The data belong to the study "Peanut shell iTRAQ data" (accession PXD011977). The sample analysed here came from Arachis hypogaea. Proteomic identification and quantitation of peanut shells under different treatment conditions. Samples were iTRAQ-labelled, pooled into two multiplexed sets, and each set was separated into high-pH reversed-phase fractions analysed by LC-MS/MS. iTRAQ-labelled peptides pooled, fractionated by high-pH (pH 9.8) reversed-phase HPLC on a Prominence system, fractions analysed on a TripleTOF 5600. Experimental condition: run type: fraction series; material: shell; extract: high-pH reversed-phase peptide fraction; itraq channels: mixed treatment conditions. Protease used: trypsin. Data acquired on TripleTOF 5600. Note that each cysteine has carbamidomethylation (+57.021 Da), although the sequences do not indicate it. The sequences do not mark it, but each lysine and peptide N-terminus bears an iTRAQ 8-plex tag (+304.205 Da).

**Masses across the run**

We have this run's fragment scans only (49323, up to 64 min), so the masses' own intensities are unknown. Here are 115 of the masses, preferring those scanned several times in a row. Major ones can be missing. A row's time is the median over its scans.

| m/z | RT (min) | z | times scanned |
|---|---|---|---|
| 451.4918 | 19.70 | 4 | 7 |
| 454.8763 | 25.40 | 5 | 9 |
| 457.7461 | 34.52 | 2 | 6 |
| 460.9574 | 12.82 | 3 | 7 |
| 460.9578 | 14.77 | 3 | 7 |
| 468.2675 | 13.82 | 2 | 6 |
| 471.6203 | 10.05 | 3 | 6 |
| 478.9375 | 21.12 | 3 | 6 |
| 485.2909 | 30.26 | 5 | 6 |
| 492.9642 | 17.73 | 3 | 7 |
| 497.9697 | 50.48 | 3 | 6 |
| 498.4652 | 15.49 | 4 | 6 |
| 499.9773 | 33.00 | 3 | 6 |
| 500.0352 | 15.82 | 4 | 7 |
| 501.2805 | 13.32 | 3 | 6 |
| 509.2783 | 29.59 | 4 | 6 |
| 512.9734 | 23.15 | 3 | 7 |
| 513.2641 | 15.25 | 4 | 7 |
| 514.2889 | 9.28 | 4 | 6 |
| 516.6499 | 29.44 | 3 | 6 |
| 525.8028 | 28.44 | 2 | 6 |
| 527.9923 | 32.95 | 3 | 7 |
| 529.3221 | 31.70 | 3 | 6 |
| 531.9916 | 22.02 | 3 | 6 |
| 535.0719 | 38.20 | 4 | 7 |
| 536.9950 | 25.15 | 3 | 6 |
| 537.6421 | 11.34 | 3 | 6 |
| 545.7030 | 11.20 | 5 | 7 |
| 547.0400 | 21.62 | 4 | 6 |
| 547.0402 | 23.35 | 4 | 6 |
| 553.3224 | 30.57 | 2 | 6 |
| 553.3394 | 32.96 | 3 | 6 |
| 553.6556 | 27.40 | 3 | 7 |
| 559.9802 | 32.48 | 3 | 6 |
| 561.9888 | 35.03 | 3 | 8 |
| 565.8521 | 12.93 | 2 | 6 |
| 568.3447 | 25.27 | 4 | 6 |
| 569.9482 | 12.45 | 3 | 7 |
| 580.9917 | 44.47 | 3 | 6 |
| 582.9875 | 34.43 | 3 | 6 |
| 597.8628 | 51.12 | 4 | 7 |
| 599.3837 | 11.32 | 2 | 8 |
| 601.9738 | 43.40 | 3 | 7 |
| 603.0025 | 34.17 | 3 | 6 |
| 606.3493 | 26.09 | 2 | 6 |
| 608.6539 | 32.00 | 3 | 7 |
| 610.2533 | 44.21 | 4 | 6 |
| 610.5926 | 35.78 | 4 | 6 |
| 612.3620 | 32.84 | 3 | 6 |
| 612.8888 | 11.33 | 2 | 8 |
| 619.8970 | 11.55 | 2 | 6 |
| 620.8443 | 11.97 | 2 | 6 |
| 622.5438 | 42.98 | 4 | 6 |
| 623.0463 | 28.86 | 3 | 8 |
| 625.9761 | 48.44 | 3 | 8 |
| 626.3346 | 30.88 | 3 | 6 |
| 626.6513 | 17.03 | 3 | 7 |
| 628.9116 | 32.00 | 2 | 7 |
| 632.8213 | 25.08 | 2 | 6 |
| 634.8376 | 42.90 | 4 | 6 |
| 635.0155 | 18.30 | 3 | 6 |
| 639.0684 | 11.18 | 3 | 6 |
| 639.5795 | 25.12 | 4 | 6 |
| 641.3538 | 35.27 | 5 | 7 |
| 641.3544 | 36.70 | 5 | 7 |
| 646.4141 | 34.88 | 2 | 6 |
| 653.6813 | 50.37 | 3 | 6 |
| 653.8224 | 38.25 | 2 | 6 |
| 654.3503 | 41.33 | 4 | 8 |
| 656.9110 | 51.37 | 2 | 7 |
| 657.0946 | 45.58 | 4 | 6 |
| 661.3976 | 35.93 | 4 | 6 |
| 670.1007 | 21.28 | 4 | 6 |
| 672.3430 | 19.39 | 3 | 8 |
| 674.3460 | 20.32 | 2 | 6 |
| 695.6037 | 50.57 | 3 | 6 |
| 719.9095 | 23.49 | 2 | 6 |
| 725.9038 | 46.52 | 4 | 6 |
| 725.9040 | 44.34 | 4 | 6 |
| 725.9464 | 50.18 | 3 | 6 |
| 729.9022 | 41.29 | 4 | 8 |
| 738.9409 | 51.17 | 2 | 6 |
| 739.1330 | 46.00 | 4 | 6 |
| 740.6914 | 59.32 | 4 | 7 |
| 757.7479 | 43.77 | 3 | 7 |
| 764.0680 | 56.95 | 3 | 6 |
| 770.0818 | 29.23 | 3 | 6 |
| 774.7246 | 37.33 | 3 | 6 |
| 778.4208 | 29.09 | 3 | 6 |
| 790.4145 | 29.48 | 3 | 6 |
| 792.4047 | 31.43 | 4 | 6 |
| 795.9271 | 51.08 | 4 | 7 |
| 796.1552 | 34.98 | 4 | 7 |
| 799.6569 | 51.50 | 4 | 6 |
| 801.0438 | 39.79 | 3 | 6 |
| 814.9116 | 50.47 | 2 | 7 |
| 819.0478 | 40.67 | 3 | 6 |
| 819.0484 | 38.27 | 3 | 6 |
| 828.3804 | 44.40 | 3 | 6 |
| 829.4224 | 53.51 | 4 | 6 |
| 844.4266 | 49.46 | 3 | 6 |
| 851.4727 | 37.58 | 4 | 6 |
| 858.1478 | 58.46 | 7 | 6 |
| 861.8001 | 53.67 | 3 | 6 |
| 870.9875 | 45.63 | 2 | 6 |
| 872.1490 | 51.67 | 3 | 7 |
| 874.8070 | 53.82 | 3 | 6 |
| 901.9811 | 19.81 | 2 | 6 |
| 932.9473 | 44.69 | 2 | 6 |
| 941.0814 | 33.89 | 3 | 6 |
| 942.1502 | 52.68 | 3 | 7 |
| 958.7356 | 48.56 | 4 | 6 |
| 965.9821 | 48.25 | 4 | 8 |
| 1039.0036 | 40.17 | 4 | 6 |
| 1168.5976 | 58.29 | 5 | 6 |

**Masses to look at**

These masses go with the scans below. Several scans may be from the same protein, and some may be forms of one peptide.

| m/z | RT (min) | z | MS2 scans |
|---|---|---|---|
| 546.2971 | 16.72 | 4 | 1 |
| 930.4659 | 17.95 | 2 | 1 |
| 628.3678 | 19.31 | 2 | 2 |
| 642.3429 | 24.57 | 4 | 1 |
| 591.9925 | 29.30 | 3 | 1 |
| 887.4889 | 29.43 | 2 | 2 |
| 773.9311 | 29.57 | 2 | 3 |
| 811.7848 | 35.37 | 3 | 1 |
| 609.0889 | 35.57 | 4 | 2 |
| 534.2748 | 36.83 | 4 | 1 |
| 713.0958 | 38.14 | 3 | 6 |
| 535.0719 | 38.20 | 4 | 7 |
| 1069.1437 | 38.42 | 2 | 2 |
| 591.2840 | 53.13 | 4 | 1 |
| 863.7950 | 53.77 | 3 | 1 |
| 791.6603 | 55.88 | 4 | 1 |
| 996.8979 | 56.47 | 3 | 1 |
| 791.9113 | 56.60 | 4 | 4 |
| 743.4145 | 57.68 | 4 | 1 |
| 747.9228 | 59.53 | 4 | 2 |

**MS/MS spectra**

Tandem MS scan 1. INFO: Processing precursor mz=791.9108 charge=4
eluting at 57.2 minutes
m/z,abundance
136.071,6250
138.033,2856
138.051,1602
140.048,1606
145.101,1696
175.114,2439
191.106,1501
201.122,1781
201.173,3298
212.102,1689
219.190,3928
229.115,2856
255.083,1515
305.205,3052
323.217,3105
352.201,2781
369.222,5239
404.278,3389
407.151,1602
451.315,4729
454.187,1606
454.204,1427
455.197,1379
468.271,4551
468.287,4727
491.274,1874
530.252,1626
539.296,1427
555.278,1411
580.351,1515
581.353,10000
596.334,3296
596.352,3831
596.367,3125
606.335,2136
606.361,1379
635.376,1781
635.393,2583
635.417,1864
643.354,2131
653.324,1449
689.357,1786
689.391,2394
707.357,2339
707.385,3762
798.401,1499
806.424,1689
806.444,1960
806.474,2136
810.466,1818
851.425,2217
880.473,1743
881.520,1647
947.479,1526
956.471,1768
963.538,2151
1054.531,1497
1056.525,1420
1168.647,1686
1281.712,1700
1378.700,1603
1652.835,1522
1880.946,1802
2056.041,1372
Possible peptides:
  YIPSN(+0.98)TFSYYDQVLDATATLGAVPPR [likely, 70%]
  YIPSNTFSYYDQVLDATATLGAVPPR selected as M+1 [long shot, 15%]
  something unlisted [long shot, 15%]
The 1 Da shift has two readings: isotope or deamidation.
Protein: 5-methyltetrahydropteroyltriglutamate--homocysteine S-methyltransferase (Ahy_A06g029153, A0A445CSG3)
Marked peaks, assuming the first: [(352.201, "y3-NH3"), (369.222, "y3"), (468.271, "b1"), (468.287, "y4"), (581.353, "b2"), (596.352, "y6"), (880.473, "b5"), (881.520, "y9"), (1168.647, "y12"), (1281.712, "y13"), (1378.700, "b9")]

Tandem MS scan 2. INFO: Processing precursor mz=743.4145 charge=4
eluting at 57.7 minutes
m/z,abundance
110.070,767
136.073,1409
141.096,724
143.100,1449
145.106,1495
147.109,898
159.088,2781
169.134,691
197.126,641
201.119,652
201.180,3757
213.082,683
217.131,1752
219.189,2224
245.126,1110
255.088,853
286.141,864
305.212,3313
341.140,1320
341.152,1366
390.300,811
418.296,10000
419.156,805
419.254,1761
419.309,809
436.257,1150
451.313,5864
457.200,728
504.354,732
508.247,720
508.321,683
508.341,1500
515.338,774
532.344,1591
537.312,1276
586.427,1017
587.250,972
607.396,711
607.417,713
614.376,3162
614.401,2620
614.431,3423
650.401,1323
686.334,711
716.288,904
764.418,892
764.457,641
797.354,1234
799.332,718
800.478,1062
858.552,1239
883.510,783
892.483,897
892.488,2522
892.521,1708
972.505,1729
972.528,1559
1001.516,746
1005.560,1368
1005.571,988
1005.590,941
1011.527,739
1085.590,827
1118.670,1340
Possible peptides:
  NIWAN(-17.03)DLAGSLSTLHALEGIVGK [long shot, 35%]
  something unlisted [likely, 65%]
Protein: 5-methyltetrahydropteroyltriglutamate--homocysteine S-methyltransferase (Ahy_A06g029153, A0A445CSG3), if the peptide is right
Marked peaks: [(110.070, "immonium H"), (419.254, "b1"), (451.313, "y1"), (504.354, "a2"), (508.341, "y2"), (532.344, "b2"), (607.417, "y3"), (614.376, "y9^2+"), (1001.516, "b6")]

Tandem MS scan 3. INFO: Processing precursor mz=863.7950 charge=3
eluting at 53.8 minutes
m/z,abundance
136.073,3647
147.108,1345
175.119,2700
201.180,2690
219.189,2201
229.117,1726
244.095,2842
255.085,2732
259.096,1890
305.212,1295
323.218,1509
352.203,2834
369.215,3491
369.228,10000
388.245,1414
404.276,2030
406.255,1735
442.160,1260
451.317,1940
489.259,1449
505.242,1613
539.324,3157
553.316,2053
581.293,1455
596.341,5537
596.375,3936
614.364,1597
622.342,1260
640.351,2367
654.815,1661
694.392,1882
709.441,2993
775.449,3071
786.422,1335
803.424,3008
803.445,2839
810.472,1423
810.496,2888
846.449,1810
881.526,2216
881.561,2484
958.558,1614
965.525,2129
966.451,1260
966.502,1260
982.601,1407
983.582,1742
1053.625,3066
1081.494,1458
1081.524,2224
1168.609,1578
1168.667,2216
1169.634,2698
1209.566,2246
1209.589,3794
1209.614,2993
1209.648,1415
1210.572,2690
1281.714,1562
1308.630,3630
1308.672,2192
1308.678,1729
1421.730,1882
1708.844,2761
Possible peptides:
  TFSYYDQVLDATATLGAVPPR [near certain, 99%]
Protein: 5-methyltetrahydropteroyltriglutamate--homocysteine S-methyltransferase (Ahy_A06g029153, A0A445CSG3)
Marked peaks: [(136.073, "immonium Y"), (175.119, "y1"), (229.117, "int LD"), (305.212, "whole tag"), (352.203, "y3-NH3"), (369.228, "y3"), (406.255, "b1"), (442.160, "int YYD"), (539.324, "y5"), (596.341, "y6"), (622.342, "b3-H2O"), (640.351, "b3"), (709.441, "y7"), (803.424, "b4"), (810.472, "y8"), (881.526, "y9"), (965.525, "y10-NH3"), (966.502, "b5"), (1053.625, "y11"), (1081.524, "b6"), (1209.566, "b7"), (1281.714, "y13"), (1308.630, "b8"), (1421.730, "b9"), (1708.844, "b12")]

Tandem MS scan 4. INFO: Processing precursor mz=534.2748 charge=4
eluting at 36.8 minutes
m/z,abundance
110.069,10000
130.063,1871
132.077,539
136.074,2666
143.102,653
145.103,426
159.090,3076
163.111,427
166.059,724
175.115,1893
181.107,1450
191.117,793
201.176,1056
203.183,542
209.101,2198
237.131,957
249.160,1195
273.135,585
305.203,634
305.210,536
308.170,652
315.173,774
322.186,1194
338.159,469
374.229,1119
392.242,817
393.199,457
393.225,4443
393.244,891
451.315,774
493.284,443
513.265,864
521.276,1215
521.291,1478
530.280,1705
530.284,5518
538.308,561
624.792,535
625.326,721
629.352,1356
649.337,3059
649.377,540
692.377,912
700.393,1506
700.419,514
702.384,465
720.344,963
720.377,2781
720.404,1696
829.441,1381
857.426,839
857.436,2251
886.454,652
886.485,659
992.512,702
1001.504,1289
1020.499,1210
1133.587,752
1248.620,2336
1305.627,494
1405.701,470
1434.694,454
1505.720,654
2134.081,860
Possible peptides:
  SEQAHYLDWAVHAFR [near certain, 99%]
Protein: 5-methyltetrahydropteroyltriglutamate--homocysteine S-methyltransferase (Ahy_A06g029153, A0A445CSG3)
Marked peaks: [(110.069, "immonium H"), (136.074, "immonium Y"), (159.090, "immonium W"), (181.107, "int AH-CO"), (209.101, "int AH"), (305.210, "whole tag"), (308.170, "int AVH"), (315.173, "y5^2+"), (322.186, "y2"), (392.242, "b1"), (393.225, "y3"), (493.284, "a2"), (513.265, "y4-NH3"), (521.291, "b2"), (530.284, "y4"), (629.352, "y5"), (649.337, "b3"), (700.393, "y6"), (702.384, "b4-H2O"), (720.377, "b4"), (829.441, "a5"), (857.436, "b5"), (886.454, "y7"), (992.512, "a6"), (1001.504, "y8"), (1020.499, "b6"), (1133.587, "b7"), (1248.620, "b8"), (1434.694, "b9"), (1505.720, "b10"), (2134.081, "p")]

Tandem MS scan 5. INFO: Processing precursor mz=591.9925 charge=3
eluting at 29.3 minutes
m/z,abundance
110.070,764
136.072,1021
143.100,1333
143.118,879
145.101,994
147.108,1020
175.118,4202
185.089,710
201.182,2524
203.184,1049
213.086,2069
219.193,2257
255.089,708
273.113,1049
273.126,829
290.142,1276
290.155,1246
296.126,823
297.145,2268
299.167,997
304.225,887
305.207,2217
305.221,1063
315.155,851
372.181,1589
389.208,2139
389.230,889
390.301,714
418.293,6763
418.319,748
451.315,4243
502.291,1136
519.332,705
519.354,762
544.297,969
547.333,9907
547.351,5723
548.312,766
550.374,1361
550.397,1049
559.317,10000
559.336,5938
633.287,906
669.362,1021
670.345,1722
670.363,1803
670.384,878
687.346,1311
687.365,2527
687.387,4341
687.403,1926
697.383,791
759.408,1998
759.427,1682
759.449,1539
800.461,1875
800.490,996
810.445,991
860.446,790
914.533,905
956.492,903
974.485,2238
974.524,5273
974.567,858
Possible peptides:
  IEPDTNLQGLVDR [near certain, 99%]
Protein: RING-type domain-containing protein (Ahy_B10g106212, A0A444XA30)
Marked peaks: [(175.118, "y1"), (213.086, "int PD"), (273.113, "y2-NH3"), (290.142, "y2"), (372.181, "y3-NH3"), (389.208, "y3"), (390.301, "a1"), (418.293, "b1"), (502.291, "y4"), (519.354, "a2"), (547.333, "b2"), (559.317, "y5"), (669.362, "y6-H2O"), (670.345, "y6-NH3"), (687.387, "y6"), (759.427, "b4"), (800.461, "y7"), (860.446, "b5"), (956.492, "b6-H2O"), (974.524, "b6")]

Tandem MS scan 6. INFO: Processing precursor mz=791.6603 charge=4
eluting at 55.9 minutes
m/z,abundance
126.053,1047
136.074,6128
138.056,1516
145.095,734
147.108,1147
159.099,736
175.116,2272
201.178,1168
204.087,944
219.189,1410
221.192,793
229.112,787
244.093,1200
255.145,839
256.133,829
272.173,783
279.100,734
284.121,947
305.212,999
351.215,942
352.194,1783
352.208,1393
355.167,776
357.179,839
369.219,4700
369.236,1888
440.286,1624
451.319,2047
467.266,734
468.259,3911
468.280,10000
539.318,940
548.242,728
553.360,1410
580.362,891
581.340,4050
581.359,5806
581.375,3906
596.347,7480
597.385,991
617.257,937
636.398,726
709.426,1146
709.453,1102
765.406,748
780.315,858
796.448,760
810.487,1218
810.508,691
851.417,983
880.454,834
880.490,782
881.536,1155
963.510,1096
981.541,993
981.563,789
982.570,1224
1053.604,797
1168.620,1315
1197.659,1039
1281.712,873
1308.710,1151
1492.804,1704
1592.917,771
Relative to scan 3, the neutral mass is about 574.25 Da heavier. Recurring here: that scan's y1, y3, y6, y7, y8, y9, y11 and y13.
Possible peptides:
  YIPSNTFSYYDQVLDATATLGAVPPR [near certain, 99%]
Protein: 5-methyltetrahydropteroyltriglutamate--homocysteine S-methyltransferase (Ahy_A06g029153, A0A445CSG3)
Marked peaks: [(136.074, "immonium Y"), (175.116, "y1"), (244.093, "int DQ"), (255.145, "y2-NH3"), (272.173, "y2"), (305.212, "whole tag"), (351.215, "y3-H2O"), (352.194, "y3-NH3"), (369.219, "y3"), (440.286, "a1"), (468.280, "b1"), (553.360, "a2"), (581.359, "b2"), (596.347, "y6"), (709.426, "y7"), (810.487, "y8"), (881.536, "y9"), (963.510, "b6-NH3"), (982.570, "y10"), (1053.604, "y11"), (1168.620, "y12"), (1281.712, "y13")]

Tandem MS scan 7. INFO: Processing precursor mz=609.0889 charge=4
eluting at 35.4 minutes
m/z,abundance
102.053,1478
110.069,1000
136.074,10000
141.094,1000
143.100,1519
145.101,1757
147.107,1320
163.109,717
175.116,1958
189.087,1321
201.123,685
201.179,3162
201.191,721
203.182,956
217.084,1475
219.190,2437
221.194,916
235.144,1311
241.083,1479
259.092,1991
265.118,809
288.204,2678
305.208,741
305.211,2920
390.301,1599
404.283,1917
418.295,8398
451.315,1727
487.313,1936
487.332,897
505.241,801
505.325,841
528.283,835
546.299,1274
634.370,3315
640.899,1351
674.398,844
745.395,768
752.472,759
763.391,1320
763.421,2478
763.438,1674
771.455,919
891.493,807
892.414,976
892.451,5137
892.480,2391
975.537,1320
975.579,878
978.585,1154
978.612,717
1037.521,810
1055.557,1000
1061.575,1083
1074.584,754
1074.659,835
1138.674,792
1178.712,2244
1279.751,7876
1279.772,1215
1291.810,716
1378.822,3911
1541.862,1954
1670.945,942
Possible peptides:
  ISEEEYVTSIKEEIR [near certain, 99%]
Protein: 5-methyltetrahydropteroyltriglutamate--homocysteine S-methyltransferase (Ahy_A06g029153, A0A445CSG3)
Marked peaks: [(102.053, "immonium E"), (136.074, "immonium Y"), (175.116, "y1"), (189.087, "int TS"), (201.123, "int VT"), (217.084, "int SE"), (241.083, "int EE-H2O"), (259.092, "int EE"), (288.204, "y2"), (305.211, "whole tag"), (390.301, "a1"), (418.295, "b1"), (487.313, "b2-H2O"), (505.325, "b2"), (528.283, "y4-H2O"), (634.370, "b3"), (745.395, "b4-H2O"), (763.421, "b4"), (771.455, "y10^2+"), (891.493, "y12-H2O^2+"), (892.451, "b5"), (978.585, "y5"), (1037.521, "b6-H2O"), (1074.659, "y6-NH3"), (1178.712, "y7"), (1279.751, "y8"), (1378.822, "y9"), (1541.862, "y10"), (1670.945, "y11")]

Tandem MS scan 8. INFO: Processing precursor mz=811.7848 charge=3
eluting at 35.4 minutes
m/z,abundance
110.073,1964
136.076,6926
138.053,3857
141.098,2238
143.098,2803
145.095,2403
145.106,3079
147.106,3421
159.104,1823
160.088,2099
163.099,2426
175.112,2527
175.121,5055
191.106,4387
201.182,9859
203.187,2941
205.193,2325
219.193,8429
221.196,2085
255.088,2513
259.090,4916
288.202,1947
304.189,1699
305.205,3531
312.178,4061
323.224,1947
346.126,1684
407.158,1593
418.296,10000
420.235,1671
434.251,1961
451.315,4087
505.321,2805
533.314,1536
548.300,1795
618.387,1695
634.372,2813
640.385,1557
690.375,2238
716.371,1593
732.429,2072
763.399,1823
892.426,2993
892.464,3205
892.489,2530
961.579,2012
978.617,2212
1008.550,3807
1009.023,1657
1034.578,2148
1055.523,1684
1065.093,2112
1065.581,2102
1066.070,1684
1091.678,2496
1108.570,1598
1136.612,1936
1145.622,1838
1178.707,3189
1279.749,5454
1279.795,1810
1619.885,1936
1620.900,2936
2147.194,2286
Same neutral mass as scan 7, at another charge and at about the same time. The peaks in common include that scan's b1, b2, b3, b5, y1, y2, y7 and y8.
Possible peptides:
  ISEEEYVTSIKEEIR [near certain, 99%]
Protein: 5-methyltetrahydropteroyltriglutamate--homocysteine S-methyltransferase (Ahy_A06g029153, A0A445CSG3)
Marked peaks: [(136.076, "immonium Y"), (175.121, "y1"), (288.202, "y2"), (346.126, "int SEE"), (418.296, "b1"), (505.321, "b2"), (634.372, "b3"), (640.385, "y8^2+"), (892.464, "b5"), (961.579, "y5-NH3"), (1055.523, "b6"), (1091.678, "y6"), (1178.707, "y7"), (1279.749, "y8")]

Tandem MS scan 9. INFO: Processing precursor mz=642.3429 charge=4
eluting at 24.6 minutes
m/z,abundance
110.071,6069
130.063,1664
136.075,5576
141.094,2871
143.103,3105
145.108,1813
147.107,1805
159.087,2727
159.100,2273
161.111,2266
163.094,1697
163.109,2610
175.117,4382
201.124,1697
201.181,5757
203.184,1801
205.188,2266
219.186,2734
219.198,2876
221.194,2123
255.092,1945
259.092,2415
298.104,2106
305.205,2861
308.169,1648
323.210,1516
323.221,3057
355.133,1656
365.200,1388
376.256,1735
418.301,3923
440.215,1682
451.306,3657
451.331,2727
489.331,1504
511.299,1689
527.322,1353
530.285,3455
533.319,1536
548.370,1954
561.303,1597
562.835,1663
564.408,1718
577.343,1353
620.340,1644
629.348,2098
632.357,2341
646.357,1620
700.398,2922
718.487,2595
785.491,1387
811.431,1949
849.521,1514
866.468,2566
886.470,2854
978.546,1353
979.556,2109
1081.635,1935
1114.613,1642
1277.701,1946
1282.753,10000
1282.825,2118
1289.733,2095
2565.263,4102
Against scan 4, the neutral mass is about 432.27 Da heavier. Shared peaks include scan 4's y4, y5, y6 and y7. Moved by the same mass: scan 4's b5 to 1289.733 (b6 here).
Possible peptides:
  KSEQAHYLDWAVHAFR [very likely, 90%]
Protein: 5-methyltetrahydropteroyltriglutamate--homocysteine S-methyltransferase (Ahy_A06g029153, A0A445CSG3)
Marked peaks: [(110.071, "immonium H"), (136.075, "immonium Y"), (175.117, "y1"), (530.285, "y4"), (629.348, "y5"), (700.398, "y6"), (886.470, "y7"), (1081.635, "b4"), (1289.733, "b6")]

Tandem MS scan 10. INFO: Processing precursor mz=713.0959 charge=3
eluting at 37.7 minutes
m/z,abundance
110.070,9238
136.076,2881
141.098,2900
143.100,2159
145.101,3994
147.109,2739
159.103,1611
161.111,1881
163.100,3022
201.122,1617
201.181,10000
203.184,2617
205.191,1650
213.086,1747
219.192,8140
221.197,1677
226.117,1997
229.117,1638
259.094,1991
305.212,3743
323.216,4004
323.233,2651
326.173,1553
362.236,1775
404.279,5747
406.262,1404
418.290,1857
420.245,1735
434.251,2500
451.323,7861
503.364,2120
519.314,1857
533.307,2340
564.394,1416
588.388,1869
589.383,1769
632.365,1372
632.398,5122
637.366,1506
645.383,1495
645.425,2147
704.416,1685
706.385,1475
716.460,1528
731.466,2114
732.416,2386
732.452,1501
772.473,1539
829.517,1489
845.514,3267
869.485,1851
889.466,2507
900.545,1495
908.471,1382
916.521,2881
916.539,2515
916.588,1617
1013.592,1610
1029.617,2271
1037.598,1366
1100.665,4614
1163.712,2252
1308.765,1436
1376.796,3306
Possible peptides:
  VVEVNALAHALAGHK [near certain, 99%]
Protein: 5-methyltetrahydropteroyltriglutamate--homocysteine S-methyltransferase (Ahy_A06g029153, A0A445CSG3)
Marked peaks: [(110.070, "immonium H"), (305.212, "whole tag"), (404.279, "b1"), (451.323, "y1"), (519.314, "y7^2+"), (588.388, "y2"), (632.398, "b3"), (731.466, "b4"), (829.517, "y5"), (845.514, "b5"), (900.545, "y6"), (916.539, "b6"), (1029.617, "b7"), (1037.598, "y7"), (1100.665, "b8"), (1308.765, "b10")]

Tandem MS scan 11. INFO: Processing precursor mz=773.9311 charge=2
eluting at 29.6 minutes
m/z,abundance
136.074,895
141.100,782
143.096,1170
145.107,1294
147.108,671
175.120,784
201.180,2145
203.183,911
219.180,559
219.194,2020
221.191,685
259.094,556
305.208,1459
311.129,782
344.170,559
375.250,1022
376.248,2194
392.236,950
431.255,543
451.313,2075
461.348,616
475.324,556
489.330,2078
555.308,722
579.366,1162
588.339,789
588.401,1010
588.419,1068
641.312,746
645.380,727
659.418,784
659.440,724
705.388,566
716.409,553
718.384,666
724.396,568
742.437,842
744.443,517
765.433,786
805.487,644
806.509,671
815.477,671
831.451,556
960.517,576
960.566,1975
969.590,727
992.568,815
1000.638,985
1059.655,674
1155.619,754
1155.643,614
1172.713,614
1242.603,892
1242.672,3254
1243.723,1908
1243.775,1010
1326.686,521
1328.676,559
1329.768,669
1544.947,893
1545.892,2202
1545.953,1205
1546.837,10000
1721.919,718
Possible peptides:
  SYYLQSLNVR [very likely, 90%]
Protein: RING-type domain-containing protein (Ahy_B10g106212, A0A444XA30)
Marked peaks: [(136.074, "immonium Y"), (175.120, "y1"), (555.308, "b2"), (588.339, "y5"), (716.409, "y6"), (718.384, "b3"), (831.451, "b4"), (992.568, "y8"), (1155.619, "y9")]

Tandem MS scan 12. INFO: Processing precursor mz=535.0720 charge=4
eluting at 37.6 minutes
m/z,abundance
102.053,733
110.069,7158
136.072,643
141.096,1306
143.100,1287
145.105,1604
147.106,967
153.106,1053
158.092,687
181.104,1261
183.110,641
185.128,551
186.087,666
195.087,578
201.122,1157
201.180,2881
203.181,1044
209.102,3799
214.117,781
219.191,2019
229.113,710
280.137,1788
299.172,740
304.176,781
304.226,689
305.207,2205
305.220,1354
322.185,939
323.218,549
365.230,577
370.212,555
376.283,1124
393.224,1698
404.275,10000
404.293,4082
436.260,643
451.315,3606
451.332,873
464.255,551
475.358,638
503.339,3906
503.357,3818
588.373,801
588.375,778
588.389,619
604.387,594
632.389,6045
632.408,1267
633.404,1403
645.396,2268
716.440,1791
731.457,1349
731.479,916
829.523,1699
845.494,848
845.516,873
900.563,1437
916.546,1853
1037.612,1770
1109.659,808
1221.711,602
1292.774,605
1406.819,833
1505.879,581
The same neutral mass as scan 10, in a different charge state and at about the same time. The peaks in common include scan 10's b4, b5, b6, y1, y2, y5, y6 and y7.
Possible peptides:
  VVEVNALAHALAGHK [near certain, 99%]
Protein: 5-methyltetrahydropteroyltriglutamate--homocysteine S-methyltransferase (Ahy_A06g029153, A0A445CSG3)
Marked peaks: [(102.053, "immonium E"), (110.069, "immonium H"), (158.092, "int NA-CO"), (185.128, "int AL"), (186.087, "int NA"), (195.087, "int GH"), (209.102, "int AH"), (214.117, "int VN"), (280.137, "int AHA"), (299.172, "int NAL"), (322.185, "int LAH"), (376.283, "a1"), (393.224, "int ALAH"), (404.275, "b1"), (451.315, "y1"), (475.358, "a2"), (503.357, "b2"), (588.375, "y2"), (604.387, "a3"), (632.389, "b3"), (645.396, "y3"), (716.440, "y4"), (731.457, "b4"), (829.523, "y5"), (845.494, "b5"), (900.563, "y6"), (916.546, "b6"), (1037.612, "y7"), (1292.774, "y10"), (1406.819, "y11"), (1505.879, "y12")]

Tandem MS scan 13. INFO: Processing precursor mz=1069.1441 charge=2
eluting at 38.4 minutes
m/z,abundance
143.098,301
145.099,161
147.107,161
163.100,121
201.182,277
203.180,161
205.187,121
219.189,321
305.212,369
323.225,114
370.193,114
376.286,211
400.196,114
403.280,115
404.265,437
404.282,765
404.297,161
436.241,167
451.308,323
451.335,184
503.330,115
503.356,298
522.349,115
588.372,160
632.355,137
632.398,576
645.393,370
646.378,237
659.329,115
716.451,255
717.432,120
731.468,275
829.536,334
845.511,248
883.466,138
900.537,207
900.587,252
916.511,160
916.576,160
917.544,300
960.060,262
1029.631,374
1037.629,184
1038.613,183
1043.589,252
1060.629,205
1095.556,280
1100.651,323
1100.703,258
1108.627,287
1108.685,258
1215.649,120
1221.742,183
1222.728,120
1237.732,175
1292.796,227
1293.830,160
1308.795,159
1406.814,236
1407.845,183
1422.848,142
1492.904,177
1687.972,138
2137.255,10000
The same neutral mass as scan 10, at another charge. Shared peaks include scan 10's b1, b3, b4, b5, b7 and b8.
Possible peptides:
  VVEVNALAHALAGHK [near certain, 99%]
Protein: 5-methyltetrahydropteroyltriglutamate--homocysteine S-methyltransferase (Ahy_A06g029153, A0A445CSG3)
Marked peaks: [(376.286, "a1"), (404.282, "b1"), (503.356, "b2"), (588.372, "y2"), (632.398, "b3"), (645.393, "y3"), (646.378, "b10-NH3^2+"), (716.451, "y4"), (731.468, "b4"), (829.536, "y5"), (845.511, "b5"), (1029.631, "b7"), (1037.629, "y7"), (1060.629, "p-NH3^2+"), (1100.651, "b8"), (1108.685, "y8"), (1221.742, "y9"), (1237.732, "b9"), (1292.796, "y10"), (1308.795, "b10"), (1406.814, "y11"), (1492.904, "b12")]

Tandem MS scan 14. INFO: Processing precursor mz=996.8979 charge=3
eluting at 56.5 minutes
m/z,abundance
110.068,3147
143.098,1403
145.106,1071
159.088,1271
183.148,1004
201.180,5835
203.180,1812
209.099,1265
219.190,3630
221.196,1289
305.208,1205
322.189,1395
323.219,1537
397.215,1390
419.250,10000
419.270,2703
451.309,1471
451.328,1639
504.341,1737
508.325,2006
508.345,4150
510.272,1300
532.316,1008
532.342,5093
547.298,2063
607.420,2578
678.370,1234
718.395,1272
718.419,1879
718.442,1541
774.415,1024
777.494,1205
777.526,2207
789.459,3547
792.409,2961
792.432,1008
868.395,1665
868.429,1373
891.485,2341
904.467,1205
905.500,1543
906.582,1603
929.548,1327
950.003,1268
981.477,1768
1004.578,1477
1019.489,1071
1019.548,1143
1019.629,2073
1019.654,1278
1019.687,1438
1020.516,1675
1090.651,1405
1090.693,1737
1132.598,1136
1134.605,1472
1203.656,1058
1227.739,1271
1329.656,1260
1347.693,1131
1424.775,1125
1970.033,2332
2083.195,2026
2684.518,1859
Possible peptides:
  NIWAN(+0.98)DLAGSLSTLHALEGIVGK [very likely, 90%]
Protein: 5-methyltetrahydropteroyltriglutamate--homocysteine S-methyltransferase (Ahy_A06g029153, A0A445CSG3)
Marked peaks: [(110.068, "immonium H"), (322.189, "int LHA"), (419.250, "b1"), (504.341, "a2"), (508.345, "y2"), (532.342, "b2"), (607.420, "y3"), (718.419, "b3"), (777.526, "y5"), (789.459, "b4"), (904.467, "b5"), (950.003, "b15^2+"), (1019.629, "y7"), (1090.693, "y8"), (1132.598, "b7"), (1227.739, "y9"), (1329.656, "b10-H2O"), (1347.693, "b10"), (1970.033, "b16")]

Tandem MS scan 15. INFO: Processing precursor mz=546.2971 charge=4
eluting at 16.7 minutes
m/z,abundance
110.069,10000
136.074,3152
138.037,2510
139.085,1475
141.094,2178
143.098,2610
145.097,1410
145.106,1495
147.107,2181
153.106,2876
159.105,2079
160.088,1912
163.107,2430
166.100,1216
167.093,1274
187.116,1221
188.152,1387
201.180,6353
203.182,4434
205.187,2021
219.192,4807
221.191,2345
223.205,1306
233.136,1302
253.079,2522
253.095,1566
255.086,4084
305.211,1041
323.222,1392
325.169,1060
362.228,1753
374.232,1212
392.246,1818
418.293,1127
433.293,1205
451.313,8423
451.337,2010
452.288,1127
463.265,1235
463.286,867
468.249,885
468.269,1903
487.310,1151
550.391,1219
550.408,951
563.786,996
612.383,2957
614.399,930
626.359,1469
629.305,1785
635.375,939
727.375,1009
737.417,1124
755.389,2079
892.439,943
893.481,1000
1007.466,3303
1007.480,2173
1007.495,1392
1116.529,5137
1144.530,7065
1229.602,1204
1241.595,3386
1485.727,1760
Possible peptides:
  SAYEHDHIVEFVK [near certain, 99%]
Protein: protein disulfide-isomerase (Ahy_B07g088217, A0A444YDZ8)
Marked peaks: [(110.069, "immonium H"), (136.074, "immonium Y"), (305.211, "whole tag"), (392.246, "b1"), (451.313, "y1"), (463.286, "b2"), (550.391, "y2"), (629.305, "b8^2+"), (755.389, "b4"), (892.439, "b5"), (1007.480, "b6"), (1144.530, "b7"), (1485.727, "b10")]

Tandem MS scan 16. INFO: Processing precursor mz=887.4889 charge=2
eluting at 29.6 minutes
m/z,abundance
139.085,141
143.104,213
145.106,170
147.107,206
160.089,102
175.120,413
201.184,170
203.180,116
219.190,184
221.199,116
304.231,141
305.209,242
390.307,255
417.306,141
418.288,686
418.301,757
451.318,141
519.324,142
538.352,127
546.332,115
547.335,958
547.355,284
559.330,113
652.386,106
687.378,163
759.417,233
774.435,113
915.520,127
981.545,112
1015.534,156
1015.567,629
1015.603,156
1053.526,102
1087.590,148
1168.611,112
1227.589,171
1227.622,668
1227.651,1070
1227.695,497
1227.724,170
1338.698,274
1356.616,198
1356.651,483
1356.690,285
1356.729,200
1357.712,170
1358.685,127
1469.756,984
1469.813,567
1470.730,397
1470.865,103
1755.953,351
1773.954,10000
The same neutral mass as scan 5, at another charge and at about the same time. Shared peaks include that scan's b1, b2, b4, y1, y5 and y6.
Possible peptides:
  IEPDTNLQGLVDR [near certain, 99%]
Protein: RING-type domain-containing protein (Ahy_B10g106212, A0A444XA30)
Marked peaks: [(175.120, "y1"), (390.307, "a1"), (418.301, "b1"), (547.335, "b2"), (559.330, "y5"), (687.378, "y6"), (759.417, "b4"), (1015.567, "y9"), (1087.590, "b7"), (1227.622, "y11"), (1356.690, "y12")]

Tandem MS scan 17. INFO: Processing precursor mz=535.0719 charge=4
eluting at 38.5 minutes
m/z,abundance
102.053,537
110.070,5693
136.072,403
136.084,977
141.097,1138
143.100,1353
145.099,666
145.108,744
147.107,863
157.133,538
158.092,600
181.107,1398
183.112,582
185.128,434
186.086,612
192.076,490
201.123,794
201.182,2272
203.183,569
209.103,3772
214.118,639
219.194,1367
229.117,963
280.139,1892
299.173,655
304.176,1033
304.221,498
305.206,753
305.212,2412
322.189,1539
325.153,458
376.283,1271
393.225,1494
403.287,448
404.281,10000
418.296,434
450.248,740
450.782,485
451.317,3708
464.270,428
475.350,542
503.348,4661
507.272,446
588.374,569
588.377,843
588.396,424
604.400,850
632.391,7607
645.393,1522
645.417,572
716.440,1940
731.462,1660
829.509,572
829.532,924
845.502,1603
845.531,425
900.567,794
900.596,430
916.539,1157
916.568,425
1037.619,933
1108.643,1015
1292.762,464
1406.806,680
The same precursor as scan 12. The peaks in common include scan 12's y2, y3, y4, y5, y6, y7, y10 and y11.
Possible peptides:
  VVEVNALAHALAGHK [near certain, 99%]
Protein: 5-methyltetrahydropteroyltriglutamate--homocysteine S-methyltransferase (Ahy_A06g029153, A0A445CSG3)
Marked peaks: [(102.053, "immonium E"), (110.070, "immonium H"), (157.133, "int AL-CO"), (158.092, "int NA-CO"), (181.107, "int AH-CO"), (185.128, "int AL"), (186.086, "int NA"), (201.123, "int VE-CO"), (209.103, "int AH"), (214.118, "int VN"), (229.117, "int VE"), (280.139, "int AHA"), (299.173, "int NAL"), (305.212, "whole tag"), (322.189, "int LAH"), (376.283, "a1"), (393.225, "int ALAH"), (404.281, "b1"), (450.782, "y6^2+"), (451.317, "y1"), (475.350, "a2"), (503.348, "b2"), (588.377, "y2"), (604.400, "a3"), (632.391, "b3"), (645.393, "y3"), (716.440, "y4"), (731.462, "b4"), (829.509, "y5"), (845.502, "b5"), (900.567, "y6"), (916.539, "b6"), (1037.619, "y7"), (1108.643, "y8"), (1292.762, "y10"), (1406.806, "y11")]

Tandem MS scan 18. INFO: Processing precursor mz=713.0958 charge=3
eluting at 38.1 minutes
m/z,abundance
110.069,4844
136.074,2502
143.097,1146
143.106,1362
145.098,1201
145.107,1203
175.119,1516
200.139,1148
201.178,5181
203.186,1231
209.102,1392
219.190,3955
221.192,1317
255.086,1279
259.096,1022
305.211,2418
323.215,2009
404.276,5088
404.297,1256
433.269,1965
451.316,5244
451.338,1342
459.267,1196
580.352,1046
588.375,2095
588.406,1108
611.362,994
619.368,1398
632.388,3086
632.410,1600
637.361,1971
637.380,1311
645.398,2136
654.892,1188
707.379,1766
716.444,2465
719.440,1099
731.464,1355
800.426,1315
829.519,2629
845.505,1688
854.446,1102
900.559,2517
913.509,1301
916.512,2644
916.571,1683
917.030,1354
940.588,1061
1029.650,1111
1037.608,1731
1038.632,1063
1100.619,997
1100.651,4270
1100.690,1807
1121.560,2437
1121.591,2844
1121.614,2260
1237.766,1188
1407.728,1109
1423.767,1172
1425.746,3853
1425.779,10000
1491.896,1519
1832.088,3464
The same precursor as scan 10 and at about the same time. The peaks in common include scan 10's b4, b5, b8, y1, y2, y5, y6 and y7.
Possible peptides:
  VVEVNALAHALAGHK [near certain, 99%]
Protein: 5-methyltetrahydropteroyltriglutamate--homocysteine S-methyltransferase (Ahy_A06g029153, A0A445CSG3)
Marked peaks: [(110.069, "immonium H"), (305.211, "whole tag"), (404.276, "b1"), (451.316, "y1"), (588.375, "y2"), (611.362, "y9^2+"), (619.368, "b9^2+"), (632.388, "b3"), (645.398, "y3"), (654.892, "b10^2+"), (716.444, "y4"), (731.464, "b4"), (829.519, "y5"), (845.505, "b5"), (900.559, "y6"), (1037.608, "y7"), (1100.651, "b8")]

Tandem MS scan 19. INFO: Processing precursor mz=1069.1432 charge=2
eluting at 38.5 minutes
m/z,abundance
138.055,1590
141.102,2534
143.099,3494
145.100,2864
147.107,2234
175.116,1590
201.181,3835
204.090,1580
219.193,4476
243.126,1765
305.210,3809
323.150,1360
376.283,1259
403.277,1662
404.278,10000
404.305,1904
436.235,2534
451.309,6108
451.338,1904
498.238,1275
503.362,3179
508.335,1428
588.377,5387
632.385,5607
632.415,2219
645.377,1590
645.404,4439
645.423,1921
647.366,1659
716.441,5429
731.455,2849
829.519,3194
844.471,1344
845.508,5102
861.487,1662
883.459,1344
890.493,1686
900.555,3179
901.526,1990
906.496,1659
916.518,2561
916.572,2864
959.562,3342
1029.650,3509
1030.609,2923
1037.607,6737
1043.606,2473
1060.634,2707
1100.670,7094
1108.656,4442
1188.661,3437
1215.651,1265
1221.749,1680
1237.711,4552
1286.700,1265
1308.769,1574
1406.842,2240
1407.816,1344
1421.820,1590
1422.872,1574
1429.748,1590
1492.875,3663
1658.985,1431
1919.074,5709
Same precursor as scan 13 and at about the same time. The peaks in common include that scan's b12, y2, y3, y4, y5, y7, y9 and y11.
Possible peptides:
  VVEVNALAHALAGHK [near certain, 99%]
Protein: 5-methyltetrahydropteroyltriglutamate--homocysteine S-methyltransferase (Ahy_A06g029153, A0A445CSG3)
Marked peaks: [(305.210, "whole tag"), (376.283, "a1"), (404.278, "b1"), (451.309, "y1"), (588.377, "y2"), (632.385, "b3"), (645.404, "y3"), (716.441, "y4"), (731.455, "b4"), (829.519, "y5"), (845.508, "b5"), (900.555, "y6"), (1037.607, "y7"), (1060.634, "p-NH3^2+"), (1100.670, "b8"), (1108.656, "y8"), (1221.749, "y9"), (1237.711, "b9"), (1308.769, "b10"), (1406.842, "y11"), (1421.820, "b11"), (1492.875, "b12")]

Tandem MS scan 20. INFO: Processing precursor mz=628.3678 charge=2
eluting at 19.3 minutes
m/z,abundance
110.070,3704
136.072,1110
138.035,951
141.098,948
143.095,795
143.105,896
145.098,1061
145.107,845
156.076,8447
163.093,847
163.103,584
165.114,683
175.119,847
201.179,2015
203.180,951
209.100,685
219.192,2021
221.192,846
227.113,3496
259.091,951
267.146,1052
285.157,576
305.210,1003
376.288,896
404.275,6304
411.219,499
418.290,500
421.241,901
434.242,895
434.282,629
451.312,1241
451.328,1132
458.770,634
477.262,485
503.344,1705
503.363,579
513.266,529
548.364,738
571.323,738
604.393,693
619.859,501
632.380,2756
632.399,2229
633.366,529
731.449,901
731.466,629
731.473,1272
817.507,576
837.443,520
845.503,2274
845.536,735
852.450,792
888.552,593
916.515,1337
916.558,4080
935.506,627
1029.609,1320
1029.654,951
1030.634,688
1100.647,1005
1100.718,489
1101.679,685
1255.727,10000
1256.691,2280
Against scan 17, the neutral mass is about 881.54 Da lighter. Shared peaks include that scan's b1, b2, b3, b4, b5 and b6. Moved by the same mass: that scan's y7 to 156.076 (y1 here).
Possible peptides:
  VVEVNALAH [near certain, 99%]
Protein: 5-methyltetrahydropteroyltriglutamate--homocysteine S-methyltransferase (Ahy_A06g029153, A0A445CSG3)
Marked peaks: [(110.070, "immonium H"), (156.076, "y1"), (227.113, "y2"), (305.210, "whole tag"), (376.288, "a1"), (404.275, "b1"), (503.344, "b2"), (604.393, "a3"), (619.859, "p-NH3^2+"), (632.399, "b3"), (731.466, "b4"), (817.507, "a5"), (845.503, "b5"), (852.450, "y8"), (916.558, "b6"), (1029.609, "b7"), (1100.647, "b8"), (1255.727, "p")]

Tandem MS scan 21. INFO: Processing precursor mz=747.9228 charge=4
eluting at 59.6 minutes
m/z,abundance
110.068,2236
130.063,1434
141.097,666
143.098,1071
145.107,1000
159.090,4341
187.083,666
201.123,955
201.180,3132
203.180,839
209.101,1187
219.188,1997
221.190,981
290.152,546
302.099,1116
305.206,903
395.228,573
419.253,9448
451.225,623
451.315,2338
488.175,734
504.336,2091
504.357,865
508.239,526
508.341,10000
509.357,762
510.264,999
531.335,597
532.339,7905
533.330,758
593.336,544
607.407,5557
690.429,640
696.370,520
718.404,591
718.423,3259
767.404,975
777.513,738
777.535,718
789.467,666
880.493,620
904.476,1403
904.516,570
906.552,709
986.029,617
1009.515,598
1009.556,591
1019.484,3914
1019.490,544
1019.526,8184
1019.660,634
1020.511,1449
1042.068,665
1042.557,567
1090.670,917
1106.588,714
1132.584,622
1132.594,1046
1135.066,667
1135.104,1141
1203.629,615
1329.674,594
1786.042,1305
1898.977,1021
Same neutral mass as scan 14, in a different charge state, but 3 min later. The peaks in common include that scan's b3, b4, b5, b7, y2, y3, y5 and y8.
Possible peptides:
  NIWAN(+0.98)DLAGSLSTLHALEGIVGK [near certain, 99%]
Protein: 5-methyltetrahydropteroyltriglutamate--homocysteine S-methyltransferase (Ahy_A06g029153, A0A445CSG3)
Marked peaks: [(110.068, "immonium H"), (159.090, "immonium W"), (201.123, "int SL"), (209.101, "int HA"), (302.099, "int AN(+0.98)D"), (419.253, "b1"), (451.315, "y1"), (488.175, "int WAN(+0.98)D"), (504.336, "a2"), (508.341, "y2"), (532.339, "b2"), (607.407, "y3"), (690.429, "a3"), (718.423, "b3"), (777.513, "y5"), (789.467, "b4"), (904.476, "b5"), (906.552, "y6"), (1019.526, "b6"), (1019.660, "y7"), (1042.068, "b17^2+"), (1090.670, "y8"), (1106.588, "b18^2+"), (1132.594, "b7"), (1135.104, "b19^2+"), (1203.629, "b8"), (1329.674, "b10-H2O"), (1786.042, "y15"), (1898.977, "b15")]

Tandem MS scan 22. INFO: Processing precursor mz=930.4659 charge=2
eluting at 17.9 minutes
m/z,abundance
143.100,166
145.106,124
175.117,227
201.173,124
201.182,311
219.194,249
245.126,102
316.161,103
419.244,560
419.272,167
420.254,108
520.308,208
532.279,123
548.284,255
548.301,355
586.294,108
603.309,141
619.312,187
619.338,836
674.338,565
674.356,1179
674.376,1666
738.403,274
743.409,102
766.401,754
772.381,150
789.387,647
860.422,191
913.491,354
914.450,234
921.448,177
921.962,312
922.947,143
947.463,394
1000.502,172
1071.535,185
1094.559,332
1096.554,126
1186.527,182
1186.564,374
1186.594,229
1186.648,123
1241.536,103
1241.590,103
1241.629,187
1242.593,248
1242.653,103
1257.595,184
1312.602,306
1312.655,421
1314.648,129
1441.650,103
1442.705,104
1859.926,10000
Possible peptides:
  NEAFFSAN(+0.98)AAAQASR [near certain, 99%]
Protein: 5-methyltetrahydropteroyltriglutamate--homocysteine S-methyltransferase (Ahy_A06g029153, A0A445CSG3)
Marked peaks: [(175.117, "y1"), (245.126, "y2-NH3"), (316.161, "y3-NH3"), (520.308, "a2"), (532.279, "y5"), (548.301, "b2"), (586.294, "y6-NH3"), (603.309, "y6"), (619.338, "b3"), (674.356, "y7"), (738.403, "a4"), (766.401, "b4"), (789.387, "y8"), (860.422, "y9"), (921.448, "p-H2O^2+"), (921.962, "p-NH3^2+"), (947.463, "y10"), (1000.502, "b6"), (1071.535, "b7"), (1186.564, "b8"), (1241.590, "y12"), (1257.595, "b9"), (1312.602, "y13"), (1441.650, "y14")]

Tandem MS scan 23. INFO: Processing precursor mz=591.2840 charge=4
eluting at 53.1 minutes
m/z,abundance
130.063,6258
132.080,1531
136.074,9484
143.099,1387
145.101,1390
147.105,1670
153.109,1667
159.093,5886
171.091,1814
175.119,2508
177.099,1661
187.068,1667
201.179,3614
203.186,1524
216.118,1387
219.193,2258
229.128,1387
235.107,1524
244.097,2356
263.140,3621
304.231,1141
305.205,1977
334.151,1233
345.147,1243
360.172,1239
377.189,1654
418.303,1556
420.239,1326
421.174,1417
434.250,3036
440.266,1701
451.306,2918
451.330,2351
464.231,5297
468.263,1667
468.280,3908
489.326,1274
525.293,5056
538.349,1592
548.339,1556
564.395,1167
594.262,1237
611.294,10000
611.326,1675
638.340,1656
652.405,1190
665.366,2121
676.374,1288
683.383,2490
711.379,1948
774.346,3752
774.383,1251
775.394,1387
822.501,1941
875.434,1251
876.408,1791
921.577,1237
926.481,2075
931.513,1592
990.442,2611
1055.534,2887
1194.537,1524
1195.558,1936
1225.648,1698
Possible peptides:
  YGWTGGEIGFDTYFSMAR [near certain, 99%]
Protein: 5-methyltetrahydropteroyltriglutamate--homocysteine S-methyltransferase (Ahy_A06g029153, A0A445CSG3)
Marked peaks: [(136.074, "immonium Y"), (159.093, "immonium W"), (175.119, "y1"), (229.128, "y2-NH3"), (235.107, "int FS"), (360.172, "y3-NH3"), (377.189, "y3"), (421.174, "int GFDT"), (464.231, "y4"), (468.280, "b1"), (525.293, "b2"), (594.262, "y5-NH3"), (611.294, "y5"), (683.383, "a3"), (711.379, "b3"), (774.346, "y6"), (926.481, "b6"), (990.442, "y8"), (1194.537, "y10")]

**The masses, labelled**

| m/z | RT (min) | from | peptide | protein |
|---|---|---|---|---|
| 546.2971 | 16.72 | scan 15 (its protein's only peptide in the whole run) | SAYEHDHIVEFVK | protein disulfide-isomerase (A0A444YDZ8) (rests on one peptide) |
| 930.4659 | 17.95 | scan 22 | NEAFFSAN(+0.98)AAAQASR | 5-methyltetrahydropteroyltriglutamate--homocysteine S-methyltransferase (A0A445CSG3) |
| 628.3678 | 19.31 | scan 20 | VVEVNALAH | 5-methyltetrahydropteroyltriglutamate--homocysteine S-methyltransferase (A0A445CSG3) |
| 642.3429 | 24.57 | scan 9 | KSEQAHYLDWAVHAFR | 5-methyltetrahydropteroyltriglutamate--homocysteine S-methyltransferase (A0A445CSG3) |
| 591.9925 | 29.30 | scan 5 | IEPDTNLQGLVDR | RING-type domain-containing protein (A0A444XA30) |
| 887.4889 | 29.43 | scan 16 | IEPDTNLQGLVDR | RING-type domain-containing protein (A0A444XA30) |
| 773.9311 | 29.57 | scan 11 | SYYLQSLNVR | RING-type domain-containing protein (A0A444XA30) |
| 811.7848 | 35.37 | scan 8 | ISEEEYVTSIKEEIR | 5-methyltetrahydropteroyltriglutamate--homocysteine S-methyltransferase (A0A445CSG3) |
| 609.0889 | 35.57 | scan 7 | ISEEEYVTSIKEEIR | 5-methyltetrahydropteroyltriglutamate--homocysteine S-methyltransferase (A0A445CSG3) |
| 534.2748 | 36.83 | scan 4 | SEQAHYLDWAVHAFR | 5-methyltetrahydropteroyltriglutamate--homocysteine S-methyltransferase (A0A445CSG3) |
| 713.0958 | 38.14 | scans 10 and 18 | VVEVNALAHALAGHK | 5-methyltetrahydropteroyltriglutamate--homocysteine S-methyltransferase (A0A445CSG3) |
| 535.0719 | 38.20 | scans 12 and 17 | VVEVNALAHALAGHK | 5-methyltetrahydropteroyltriglutamate--homocysteine S-methyltransferase (A0A445CSG3) |
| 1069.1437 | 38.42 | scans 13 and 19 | VVEVNALAHALAGHK | 5-methyltetrahydropteroyltriglutamate--homocysteine S-methyltransferase (A0A445CSG3) |
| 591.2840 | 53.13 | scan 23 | YGWTGGEIGFDTYFSMAR | 5-methyltetrahydropteroyltriglutamate--homocysteine S-methyltransferase (A0A445CSG3) |
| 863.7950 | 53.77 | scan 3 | TFSYYDQVLDATATLGAVPPR | 5-methyltetrahydropteroyltriglutamate--homocysteine S-methyltransferase (A0A445CSG3) |
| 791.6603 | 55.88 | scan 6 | YIPSNTFSYYDQVLDATATLGAVPPR | 5-methyltetrahydropteroyltriglutamate--homocysteine S-methyltransferase (A0A445CSG3) |
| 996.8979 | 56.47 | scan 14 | NIWAN(+0.98)DLAGSLSTLHALEGIVGK | 5-methyltetrahydropteroyltriglutamate--homocysteine S-methyltransferase (A0A445CSG3) |
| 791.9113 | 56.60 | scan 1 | YIPSN(+0.98)TFSYYDQVLDATATLGAVPPR (uncertain) | 5-methyltetrahydropteroyltriglutamate--homocysteine S-methyltransferase (A0A445CSG3) |
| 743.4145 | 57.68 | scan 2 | NIWAN(-17.03)DLAGSLSTLHALEGIVGK (only a guess) | 5-methyltetrahydropteroyltriglutamate--homocysteine S-methyltransferase (A0A445CSG3), if the peptide is right |
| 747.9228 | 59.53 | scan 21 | NIWAN(+0.98)DLAGSLSTLHALEGIVGK | 5-methyltetrahydropteroyltriglutamate--homocysteine S-methyltransferase (A0A445CSG3) |

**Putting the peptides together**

- Scans 1, 3, 4, 6, 7, 8, 9, 10, 12, 13, 14, 17, 18, 19, 20, 21, 22 and 23: 10 peptides of 5-methyltetrahydropteroyltriglutamate--homocysteine S-methyltransferase (Ahy_A06g029153, A0A445CSG3). These scans cover residues 56-99, 297-319, 358-387, 458-472 and 617-632 of its 763 residues. Scan 2 may belong here too.
- Scans 5, 11 and 16: 2 peptides of RING-type domain-containing protein (Ahy_B10g106212, A0A444XA30). These scans cover residues 110-122 and 272-281 of its 371 residues.